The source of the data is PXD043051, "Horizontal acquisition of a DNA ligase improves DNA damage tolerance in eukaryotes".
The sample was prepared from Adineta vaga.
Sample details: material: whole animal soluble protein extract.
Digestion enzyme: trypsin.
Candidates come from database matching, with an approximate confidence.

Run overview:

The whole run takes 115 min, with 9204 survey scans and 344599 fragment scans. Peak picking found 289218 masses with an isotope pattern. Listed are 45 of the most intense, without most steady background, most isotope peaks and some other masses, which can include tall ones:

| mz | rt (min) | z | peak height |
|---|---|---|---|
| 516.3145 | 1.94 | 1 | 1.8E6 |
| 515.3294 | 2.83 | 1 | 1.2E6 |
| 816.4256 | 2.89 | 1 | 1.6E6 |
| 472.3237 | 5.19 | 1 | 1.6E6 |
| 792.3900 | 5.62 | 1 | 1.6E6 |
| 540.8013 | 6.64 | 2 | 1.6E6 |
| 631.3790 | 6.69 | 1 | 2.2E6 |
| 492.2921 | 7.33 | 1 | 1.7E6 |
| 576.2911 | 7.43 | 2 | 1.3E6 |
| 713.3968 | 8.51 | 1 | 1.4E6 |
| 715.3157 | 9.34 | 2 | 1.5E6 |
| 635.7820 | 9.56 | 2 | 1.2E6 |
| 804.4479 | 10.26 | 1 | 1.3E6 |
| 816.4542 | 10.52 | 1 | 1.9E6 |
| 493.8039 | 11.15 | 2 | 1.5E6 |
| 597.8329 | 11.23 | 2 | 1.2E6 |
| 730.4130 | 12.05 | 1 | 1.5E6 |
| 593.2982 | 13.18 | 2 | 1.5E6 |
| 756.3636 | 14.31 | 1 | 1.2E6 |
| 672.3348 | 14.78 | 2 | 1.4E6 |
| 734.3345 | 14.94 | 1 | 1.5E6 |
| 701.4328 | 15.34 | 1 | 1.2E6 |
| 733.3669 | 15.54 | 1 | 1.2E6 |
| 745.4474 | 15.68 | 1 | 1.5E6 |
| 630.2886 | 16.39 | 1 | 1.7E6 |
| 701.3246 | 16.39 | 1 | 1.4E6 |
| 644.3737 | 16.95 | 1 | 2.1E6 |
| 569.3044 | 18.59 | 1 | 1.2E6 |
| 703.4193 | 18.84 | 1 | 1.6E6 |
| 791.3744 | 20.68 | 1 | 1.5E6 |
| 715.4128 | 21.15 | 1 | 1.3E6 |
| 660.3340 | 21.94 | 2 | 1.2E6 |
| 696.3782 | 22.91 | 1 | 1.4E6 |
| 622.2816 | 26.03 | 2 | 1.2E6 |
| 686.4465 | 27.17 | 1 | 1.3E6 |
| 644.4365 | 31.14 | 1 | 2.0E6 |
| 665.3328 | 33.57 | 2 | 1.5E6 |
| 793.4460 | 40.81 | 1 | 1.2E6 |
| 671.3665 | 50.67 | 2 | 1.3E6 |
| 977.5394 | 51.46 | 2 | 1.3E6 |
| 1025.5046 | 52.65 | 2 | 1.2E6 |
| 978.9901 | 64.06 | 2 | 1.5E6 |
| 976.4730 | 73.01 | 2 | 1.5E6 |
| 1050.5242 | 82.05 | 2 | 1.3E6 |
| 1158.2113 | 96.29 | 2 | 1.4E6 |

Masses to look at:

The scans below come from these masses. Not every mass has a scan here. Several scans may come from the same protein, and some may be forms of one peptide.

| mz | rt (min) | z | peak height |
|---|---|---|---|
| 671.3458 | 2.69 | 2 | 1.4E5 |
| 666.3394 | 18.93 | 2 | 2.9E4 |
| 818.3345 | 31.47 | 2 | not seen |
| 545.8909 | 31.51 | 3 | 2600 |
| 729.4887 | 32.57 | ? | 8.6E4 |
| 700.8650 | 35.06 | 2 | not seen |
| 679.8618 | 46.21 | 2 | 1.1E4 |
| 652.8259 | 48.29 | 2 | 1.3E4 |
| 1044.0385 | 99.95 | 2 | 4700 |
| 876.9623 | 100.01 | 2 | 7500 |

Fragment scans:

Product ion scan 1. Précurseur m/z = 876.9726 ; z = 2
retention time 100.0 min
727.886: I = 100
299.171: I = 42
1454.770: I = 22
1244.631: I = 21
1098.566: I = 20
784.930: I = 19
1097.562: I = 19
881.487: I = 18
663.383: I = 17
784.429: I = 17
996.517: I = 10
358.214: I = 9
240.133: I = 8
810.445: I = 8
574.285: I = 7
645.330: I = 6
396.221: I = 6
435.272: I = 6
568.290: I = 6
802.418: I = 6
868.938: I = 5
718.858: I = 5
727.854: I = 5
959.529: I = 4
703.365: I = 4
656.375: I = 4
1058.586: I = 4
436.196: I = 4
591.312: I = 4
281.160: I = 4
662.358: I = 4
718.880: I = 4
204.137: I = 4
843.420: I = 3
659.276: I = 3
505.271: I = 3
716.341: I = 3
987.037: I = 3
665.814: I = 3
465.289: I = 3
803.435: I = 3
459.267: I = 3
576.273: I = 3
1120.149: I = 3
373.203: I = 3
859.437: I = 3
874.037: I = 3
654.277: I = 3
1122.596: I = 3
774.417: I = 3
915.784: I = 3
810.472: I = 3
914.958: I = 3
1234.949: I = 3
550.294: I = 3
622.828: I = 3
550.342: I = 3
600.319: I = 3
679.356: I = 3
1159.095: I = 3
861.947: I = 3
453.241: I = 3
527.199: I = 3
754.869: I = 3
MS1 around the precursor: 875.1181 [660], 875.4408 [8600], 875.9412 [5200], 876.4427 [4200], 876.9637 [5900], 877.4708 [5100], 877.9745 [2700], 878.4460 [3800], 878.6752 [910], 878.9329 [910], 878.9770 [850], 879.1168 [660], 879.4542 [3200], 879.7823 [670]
Peptide call: NAIPIFTDAFLDLFR (confident, 99%)
Source protein: Uncharacterized protein (XAT740_LOCUS62537, A0A816HKM2, Adineta ricciae)
Labelled peaks:
727.886: y12²⁺
299.171: b3
1454.770: y12
1244.631: y10
1098.566: y9+i
784.930: y13²⁺+i
1097.562: y9
881.487: y7
663.383: y5
784.429: y13²⁺
996.517: y8
358.214: internal PIF
810.445: y6
574.285: internal PIFTD
396.221: b4
435.272: y3
656.375: b6
281.160: b3-H2O
718.880: y12-H2O²⁺
550.294: y4
622.828: y10²⁺
679.356: y11²⁺

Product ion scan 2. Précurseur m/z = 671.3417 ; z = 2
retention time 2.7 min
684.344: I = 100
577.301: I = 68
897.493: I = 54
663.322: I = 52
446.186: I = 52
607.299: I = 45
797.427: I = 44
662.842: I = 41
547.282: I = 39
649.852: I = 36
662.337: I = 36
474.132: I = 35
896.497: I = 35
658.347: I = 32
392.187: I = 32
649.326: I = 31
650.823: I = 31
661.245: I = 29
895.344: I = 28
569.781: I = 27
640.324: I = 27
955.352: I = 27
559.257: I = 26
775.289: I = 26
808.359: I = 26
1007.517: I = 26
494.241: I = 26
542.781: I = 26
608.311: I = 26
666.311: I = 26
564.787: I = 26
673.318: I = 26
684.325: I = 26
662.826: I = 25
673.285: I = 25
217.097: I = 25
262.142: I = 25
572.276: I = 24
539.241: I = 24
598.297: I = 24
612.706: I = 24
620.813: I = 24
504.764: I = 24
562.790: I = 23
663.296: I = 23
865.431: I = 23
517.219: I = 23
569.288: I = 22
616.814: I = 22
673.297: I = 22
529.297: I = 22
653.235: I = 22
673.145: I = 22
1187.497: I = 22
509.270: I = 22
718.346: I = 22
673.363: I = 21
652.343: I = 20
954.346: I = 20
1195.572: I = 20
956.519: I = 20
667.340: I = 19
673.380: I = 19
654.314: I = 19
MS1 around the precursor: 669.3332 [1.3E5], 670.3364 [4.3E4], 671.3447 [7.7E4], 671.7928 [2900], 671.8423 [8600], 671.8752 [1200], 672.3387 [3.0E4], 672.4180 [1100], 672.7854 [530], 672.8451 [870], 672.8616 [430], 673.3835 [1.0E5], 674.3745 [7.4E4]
Peptide call: TSEQVIHREDK (confident, 99%)
Source protein: Sperm-associated antigen 17 (XAT740_LOCUS19463, A0A814QPS9, Adineta ricciae)
Labelled peaks:
684.344: y5
577.301: y9²⁺
446.186: b4
797.427: y6
662.842: precursor-H2O²⁺+i
547.282: y4
662.337: precursor-H2O²⁺
896.497: y7
658.347: b6
640.324: b6-H2O
1007.517: y8-NH3
662.826: precursor-NH3²⁺
262.142: y2
598.297: b10²⁺
620.813: y10²⁺
1195.572: b10

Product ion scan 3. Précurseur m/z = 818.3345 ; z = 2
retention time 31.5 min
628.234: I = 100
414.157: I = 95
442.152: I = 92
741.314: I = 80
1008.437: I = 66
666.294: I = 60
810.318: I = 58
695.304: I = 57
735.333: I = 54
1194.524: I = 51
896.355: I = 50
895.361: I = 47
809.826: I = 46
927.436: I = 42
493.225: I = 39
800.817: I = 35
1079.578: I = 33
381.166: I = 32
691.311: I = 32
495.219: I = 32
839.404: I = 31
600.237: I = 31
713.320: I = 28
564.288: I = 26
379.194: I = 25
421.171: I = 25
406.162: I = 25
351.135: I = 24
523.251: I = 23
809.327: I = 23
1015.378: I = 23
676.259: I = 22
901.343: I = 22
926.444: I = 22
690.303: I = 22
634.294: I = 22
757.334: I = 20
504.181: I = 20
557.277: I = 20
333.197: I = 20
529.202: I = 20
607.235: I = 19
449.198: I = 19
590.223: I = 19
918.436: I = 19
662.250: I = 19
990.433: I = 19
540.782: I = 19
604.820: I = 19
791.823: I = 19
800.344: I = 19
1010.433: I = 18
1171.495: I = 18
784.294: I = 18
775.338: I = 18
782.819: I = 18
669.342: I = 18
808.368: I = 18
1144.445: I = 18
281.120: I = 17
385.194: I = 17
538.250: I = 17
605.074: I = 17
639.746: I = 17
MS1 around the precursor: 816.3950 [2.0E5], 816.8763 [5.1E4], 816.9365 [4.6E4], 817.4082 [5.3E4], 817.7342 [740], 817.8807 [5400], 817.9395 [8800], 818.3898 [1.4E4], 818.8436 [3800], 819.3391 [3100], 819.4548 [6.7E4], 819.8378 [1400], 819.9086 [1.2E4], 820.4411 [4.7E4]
Peptide call: SC(cam)GHWLC(cam)NQC(cam)WK (confident, 99%)
Source protein: RBR-type E3 ubiquitin transferase (EDS130_LOCUS7348, A0A813WFW4, Adineta ricciae)
Labelled peaks:
628.234: b5
414.157: a4
442.152: b4
741.314: b6
1008.437: y7
666.294: y9²⁺
735.333: y5
1194.524: y8
895.361: y6
809.826: precursor-NH3²⁺
493.225: y3
381.166: internal GHW
600.237: a5
713.320: a6
809.327: precursor-H2O²⁺
1015.378: b8
901.343: b7
333.197: y2

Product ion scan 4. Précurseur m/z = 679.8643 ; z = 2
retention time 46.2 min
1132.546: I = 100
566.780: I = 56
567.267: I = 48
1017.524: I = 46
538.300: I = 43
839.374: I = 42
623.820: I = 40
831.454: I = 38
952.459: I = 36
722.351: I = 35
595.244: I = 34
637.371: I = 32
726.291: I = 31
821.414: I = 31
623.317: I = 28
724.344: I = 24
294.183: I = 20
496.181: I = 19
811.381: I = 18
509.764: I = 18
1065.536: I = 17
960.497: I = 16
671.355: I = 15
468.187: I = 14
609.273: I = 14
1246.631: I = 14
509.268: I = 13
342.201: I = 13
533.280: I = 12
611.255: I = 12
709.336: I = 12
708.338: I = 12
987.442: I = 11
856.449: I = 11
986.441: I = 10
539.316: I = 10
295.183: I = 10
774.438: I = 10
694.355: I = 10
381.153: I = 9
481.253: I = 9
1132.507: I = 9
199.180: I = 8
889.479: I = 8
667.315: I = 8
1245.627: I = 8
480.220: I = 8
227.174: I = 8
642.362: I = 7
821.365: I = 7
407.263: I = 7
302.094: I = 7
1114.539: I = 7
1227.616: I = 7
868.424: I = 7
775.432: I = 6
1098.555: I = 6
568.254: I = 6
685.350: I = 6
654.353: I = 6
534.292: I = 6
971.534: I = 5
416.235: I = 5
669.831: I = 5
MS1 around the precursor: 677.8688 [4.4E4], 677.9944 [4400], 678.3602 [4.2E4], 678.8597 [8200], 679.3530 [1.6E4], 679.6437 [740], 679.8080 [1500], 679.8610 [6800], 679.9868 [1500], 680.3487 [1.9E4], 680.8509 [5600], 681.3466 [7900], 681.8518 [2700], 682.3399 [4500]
Peptide call: IIDGEGHVMIFK (confident, 99%)
Source protein: Sperm-associated antigen 17 (XAT740_LOCUS19463, A0A814QPS9, Adineta ricciae)
Labelled peaks:
1132.546: y10
566.780: y10²⁺
567.267: b6-H2O
1017.524: y9
538.300: y4
623.820: y11²⁺+i
831.454: y7
952.459: b9
722.351: b7
637.371: y5
821.414: b8
623.317: y11²⁺
294.183: y2
1065.536: b10
960.497: y8
671.355: precursor-NH3²⁺
509.268: y9²⁺
342.201: b3
533.280: b10²⁺
774.438: y6
694.355: a7
381.153: internal GEGH
199.180: a2
1245.627: y11
227.174: b2
407.263: y3
1114.539: y10-H2O
1227.616: y11-H2O
416.235: y7²⁺

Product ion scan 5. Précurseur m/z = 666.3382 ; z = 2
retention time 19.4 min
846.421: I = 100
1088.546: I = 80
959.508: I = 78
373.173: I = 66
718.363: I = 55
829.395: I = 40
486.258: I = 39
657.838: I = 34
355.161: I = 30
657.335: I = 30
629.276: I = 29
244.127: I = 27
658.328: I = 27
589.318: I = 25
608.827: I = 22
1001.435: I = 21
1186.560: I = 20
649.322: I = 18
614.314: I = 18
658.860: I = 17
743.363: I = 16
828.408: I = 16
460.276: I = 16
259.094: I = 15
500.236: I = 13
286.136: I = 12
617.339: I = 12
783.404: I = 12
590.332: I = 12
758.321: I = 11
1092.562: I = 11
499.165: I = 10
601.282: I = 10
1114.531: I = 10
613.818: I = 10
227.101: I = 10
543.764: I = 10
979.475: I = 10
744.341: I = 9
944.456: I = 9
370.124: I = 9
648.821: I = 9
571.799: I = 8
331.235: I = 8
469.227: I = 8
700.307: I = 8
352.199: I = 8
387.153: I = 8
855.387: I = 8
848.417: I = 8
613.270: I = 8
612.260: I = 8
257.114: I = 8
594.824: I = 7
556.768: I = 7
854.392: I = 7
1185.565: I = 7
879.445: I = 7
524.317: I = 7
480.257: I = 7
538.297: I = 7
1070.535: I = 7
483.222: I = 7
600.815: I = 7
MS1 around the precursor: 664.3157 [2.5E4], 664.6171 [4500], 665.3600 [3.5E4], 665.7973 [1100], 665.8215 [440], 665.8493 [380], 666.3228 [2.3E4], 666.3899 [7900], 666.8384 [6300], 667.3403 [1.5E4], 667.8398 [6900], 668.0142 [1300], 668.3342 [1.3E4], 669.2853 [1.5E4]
Peptide call: DKEIQEEELAK (confident, 99%)
Source protein: Sperm-associated antigen 17 (XAT740_LOCUS19463, A0A814QPS9, Adineta ricciae)
Labelled peaks:
846.421: y7
1088.546: y9
959.508: y8
373.173: b3
718.363: y6
829.395: y7-NH3
486.258: b4
657.838: precursor-H2O²⁺+i
355.161: b3-H2O
657.335: precursor-H2O²⁺
244.127: b2
589.318: y5
608.827: y10²⁺
1001.435: b8
614.314: b5
743.363: b6
828.408: y7-H2O
460.276: y4
259.094: internal EE
500.236: internal EIQE
1114.531: b9
227.101: b2-NH3
331.235: y3
469.227: b4-NH3
387.153: internal QEE
855.387: b7-NH3
854.392: b7-H2O
1185.565: b10
480.257: y8²⁺
1070.535: y9-H2O

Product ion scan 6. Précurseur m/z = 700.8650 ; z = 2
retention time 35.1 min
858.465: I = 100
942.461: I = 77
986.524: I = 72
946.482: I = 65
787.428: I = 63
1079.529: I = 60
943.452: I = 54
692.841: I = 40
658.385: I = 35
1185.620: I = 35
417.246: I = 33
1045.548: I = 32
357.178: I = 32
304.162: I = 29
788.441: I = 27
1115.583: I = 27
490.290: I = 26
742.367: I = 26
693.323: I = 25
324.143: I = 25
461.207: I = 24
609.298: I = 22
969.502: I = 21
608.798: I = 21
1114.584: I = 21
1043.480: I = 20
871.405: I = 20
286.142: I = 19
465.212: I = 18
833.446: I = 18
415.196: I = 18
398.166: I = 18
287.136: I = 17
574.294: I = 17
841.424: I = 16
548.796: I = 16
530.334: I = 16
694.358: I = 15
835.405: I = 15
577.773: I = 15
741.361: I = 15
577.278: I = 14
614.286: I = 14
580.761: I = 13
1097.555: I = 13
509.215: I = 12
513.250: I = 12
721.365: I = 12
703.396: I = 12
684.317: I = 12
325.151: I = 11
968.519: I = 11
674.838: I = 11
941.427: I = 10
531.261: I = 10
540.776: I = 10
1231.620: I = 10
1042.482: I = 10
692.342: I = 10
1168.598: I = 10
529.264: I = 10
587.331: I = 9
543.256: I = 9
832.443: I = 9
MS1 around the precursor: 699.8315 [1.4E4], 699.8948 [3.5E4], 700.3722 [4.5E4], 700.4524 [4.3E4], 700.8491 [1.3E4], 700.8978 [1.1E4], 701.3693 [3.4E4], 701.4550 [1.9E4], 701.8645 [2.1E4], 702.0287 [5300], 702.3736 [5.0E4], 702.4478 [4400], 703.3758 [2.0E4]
Peptide call: TNAQQAEQLIER (confident, 99%)
Source protein: VWFA domain-containing protein (XAT740_LOCUS61640, A0A816HC14, Adineta ricciae)
Labelled peaks:
858.465: y7
986.524: y8
787.428: y6
1079.529: b10-H2O
658.385: y5
1185.620: y10
417.246: y3
304.162: y2
1115.583: y9+i
969.502: y8-NH3
1114.584: y9
871.405: b8
415.196: b4
398.166: b4-NH3
287.136: b3
548.796: y9-H2O²⁺
530.334: y4
614.286: b6
1097.555: b10
968.519: y8-H2O
692.342: precursor-NH3²⁺
1168.598: y10-NH3
543.256: b5
Probable second peptide in the scan: LDQTAEYLC(cam)ASK, charge 2, m/z 699.83; its peaks: b3 357.178, y4 465.212, b5 529.264, y6 741.361, y9 1042.482

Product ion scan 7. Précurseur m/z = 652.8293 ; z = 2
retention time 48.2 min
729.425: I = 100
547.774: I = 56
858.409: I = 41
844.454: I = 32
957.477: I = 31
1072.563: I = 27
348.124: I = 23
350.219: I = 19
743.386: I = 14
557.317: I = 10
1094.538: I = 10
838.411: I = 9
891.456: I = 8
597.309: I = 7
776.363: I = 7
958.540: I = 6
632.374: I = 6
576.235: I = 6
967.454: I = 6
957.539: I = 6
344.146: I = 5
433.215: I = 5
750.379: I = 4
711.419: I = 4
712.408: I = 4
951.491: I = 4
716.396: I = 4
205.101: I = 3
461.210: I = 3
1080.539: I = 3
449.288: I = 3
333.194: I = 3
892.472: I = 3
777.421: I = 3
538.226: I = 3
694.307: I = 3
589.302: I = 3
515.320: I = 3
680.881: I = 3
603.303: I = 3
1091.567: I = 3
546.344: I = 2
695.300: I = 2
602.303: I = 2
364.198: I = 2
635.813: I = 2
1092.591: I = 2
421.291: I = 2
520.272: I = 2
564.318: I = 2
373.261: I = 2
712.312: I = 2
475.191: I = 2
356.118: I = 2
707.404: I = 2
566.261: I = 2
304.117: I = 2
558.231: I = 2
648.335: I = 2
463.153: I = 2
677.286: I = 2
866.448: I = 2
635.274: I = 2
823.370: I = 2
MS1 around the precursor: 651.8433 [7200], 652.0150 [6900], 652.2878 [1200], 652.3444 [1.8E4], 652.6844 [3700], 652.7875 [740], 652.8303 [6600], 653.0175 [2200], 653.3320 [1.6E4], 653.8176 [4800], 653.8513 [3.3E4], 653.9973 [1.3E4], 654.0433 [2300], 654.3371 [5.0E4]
Peptide call: TMDLDPSTAVVR (confident, 99%)
Source protein: Sperm-associated antigen 17 (XAT740_LOCUS19463, A0A814QPS9, Adineta ricciae)
Labelled peaks:
729.425: y7
844.454: y8
1072.563: y10
348.124: b3
958.540: y9+i
632.374: y6
576.235: b5
957.539: y9
344.146: internal DLD
433.215: a4
711.419: y7-H2O
712.408: y7-NH3
205.101: a2
461.210: b4
602.303: y11²⁺
373.261: y3
558.231: b5-H2O

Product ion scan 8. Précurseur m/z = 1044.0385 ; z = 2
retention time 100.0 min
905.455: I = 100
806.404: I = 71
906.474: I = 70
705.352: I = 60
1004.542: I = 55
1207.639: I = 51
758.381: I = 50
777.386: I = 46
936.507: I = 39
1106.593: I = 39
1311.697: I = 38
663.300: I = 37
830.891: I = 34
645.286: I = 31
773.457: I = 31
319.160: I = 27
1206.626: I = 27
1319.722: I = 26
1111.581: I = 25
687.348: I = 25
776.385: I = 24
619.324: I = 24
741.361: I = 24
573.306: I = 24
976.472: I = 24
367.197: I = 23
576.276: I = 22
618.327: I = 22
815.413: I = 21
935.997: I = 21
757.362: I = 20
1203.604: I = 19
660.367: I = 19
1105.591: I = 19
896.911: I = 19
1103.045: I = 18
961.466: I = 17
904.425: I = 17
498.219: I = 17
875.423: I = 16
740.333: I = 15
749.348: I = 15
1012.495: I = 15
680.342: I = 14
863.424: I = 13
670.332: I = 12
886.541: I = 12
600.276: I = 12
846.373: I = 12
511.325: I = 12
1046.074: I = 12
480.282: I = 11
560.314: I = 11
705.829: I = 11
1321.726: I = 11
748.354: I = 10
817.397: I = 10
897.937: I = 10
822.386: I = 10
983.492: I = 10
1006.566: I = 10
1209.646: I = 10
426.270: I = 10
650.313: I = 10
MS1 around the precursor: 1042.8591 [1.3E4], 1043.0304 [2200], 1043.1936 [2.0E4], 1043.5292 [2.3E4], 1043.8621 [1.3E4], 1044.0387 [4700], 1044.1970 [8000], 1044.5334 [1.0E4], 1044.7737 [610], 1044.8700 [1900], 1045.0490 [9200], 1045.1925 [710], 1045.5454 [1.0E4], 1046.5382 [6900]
Peptide call: TDPTTFISLGDFLAQLYGK (fairly confident, 90%)
Source protein: Rab-GAP TBC domain-containing protein (IZO911_LOCUS22517, A0A814NGT4, Adineta steineri)
Labelled peaks:
1207.639: y11-NH3
758.381: b7-H2O
1311.697: y12
663.300: b6
645.286: b6-H2O
1111.581: y10
776.385: b7
367.197: y3
935.997: y17²⁺
498.219: b5-H2O
863.424: b8
480.282: y4
426.270: internal LAQL

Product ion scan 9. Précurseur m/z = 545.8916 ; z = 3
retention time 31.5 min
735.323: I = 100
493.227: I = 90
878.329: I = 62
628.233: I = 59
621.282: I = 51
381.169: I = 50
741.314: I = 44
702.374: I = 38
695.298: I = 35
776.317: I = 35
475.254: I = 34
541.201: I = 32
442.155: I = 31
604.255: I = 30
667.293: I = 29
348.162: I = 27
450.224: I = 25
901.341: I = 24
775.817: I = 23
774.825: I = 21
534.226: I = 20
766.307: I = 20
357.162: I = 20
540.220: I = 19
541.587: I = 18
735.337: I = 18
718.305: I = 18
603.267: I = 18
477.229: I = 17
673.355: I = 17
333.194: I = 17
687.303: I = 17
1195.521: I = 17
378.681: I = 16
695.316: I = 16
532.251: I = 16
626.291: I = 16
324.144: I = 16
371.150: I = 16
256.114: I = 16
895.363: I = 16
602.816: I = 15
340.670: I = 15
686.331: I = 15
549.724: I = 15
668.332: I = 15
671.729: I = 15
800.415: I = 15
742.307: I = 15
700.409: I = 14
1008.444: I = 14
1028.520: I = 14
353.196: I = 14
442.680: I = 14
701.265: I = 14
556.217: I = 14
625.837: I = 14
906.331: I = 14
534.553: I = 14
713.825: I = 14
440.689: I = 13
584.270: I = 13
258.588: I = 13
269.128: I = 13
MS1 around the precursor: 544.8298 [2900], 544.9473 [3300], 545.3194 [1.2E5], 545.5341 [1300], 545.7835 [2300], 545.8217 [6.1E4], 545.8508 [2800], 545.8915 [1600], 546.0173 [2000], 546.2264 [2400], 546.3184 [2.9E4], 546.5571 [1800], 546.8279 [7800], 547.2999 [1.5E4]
Same neutral mass as scan 3, in a different charge state and at about the same time. Shared peaks include scan 3's b5, b6, b7, y2, y3, y5, y6 and y7.
Peptide call: SC(cam)GHWLC(cam)NQC(cam)WK (confident, 99%)
Source protein: RBR-type E3 ubiquitin transferase (EDS130_LOCUS7348, A0A813WFW4, Adineta ricciae)
Labelled peaks:
735.323: y5
493.227: y3
878.329: y6-NH3
628.233: b5
621.282: y4
381.169: internal GHW
741.314: b6
541.201: internal C(cam)GHW
442.155: b4
604.255: y4-NH3
901.341: b7
774.825: y11²⁺
766.307: y11-NH3²⁺
540.220: precursor-NH3³⁺
718.305: y5-NH3
333.194: y2
895.363: y6
1008.444: y7

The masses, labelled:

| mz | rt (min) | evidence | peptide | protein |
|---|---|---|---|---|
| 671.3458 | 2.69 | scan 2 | TSEQVIHREDK | Sperm-associated antigen 17 (A0A814QPS9) |
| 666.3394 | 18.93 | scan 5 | DKEIQEEELAK | Sperm-associated antigen 17 (A0A814QPS9) |
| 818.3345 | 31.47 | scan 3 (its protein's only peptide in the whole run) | SC(cam)GHWLC(cam)NQC(cam)WK | RBR-type E3 ubiquitin transferase (A0A813WFW4) (rests on one peptide) |
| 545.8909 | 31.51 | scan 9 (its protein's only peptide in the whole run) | SC(cam)GHWLC(cam)NQC(cam)WK | RBR-type E3 ubiquitin transferase (A0A813WFW4) (rests on one peptide) |
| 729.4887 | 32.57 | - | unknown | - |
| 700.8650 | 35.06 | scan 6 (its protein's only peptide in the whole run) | TNAQQAEQLIER | VWFA domain-containing protein (A0A816HC14) (rests on one peptide) |
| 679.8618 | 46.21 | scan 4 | IIDGEGHVMIFK | Sperm-associated antigen 17 (A0A814QPS9) |
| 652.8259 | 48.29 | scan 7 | TMDLDPSTAVVR | Sperm-associated antigen 17 (A0A814QPS9) |
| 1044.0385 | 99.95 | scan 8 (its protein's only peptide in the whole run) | TDPTTFISLGDFLAQLYGK | Rab-GAP TBC domain-containing protein (A0A814NGT4) (rests on one peptide) |
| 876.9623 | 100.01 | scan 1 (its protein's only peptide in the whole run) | NAIPIFTDAFLDLFR | Uncharacterized protein (A0A816HKM2) (rests on one peptide) |

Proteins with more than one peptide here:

- Scans 2, 4, 5 and 7: 4 peptides of Sperm-associated antigen 17 (XAT740_LOCUS19463, A0A814QPS9, Adineta ricciae). These scans cover residues 906-916, 1240-1251, 1360-1370 and 1584-1595 of its 2145 residues.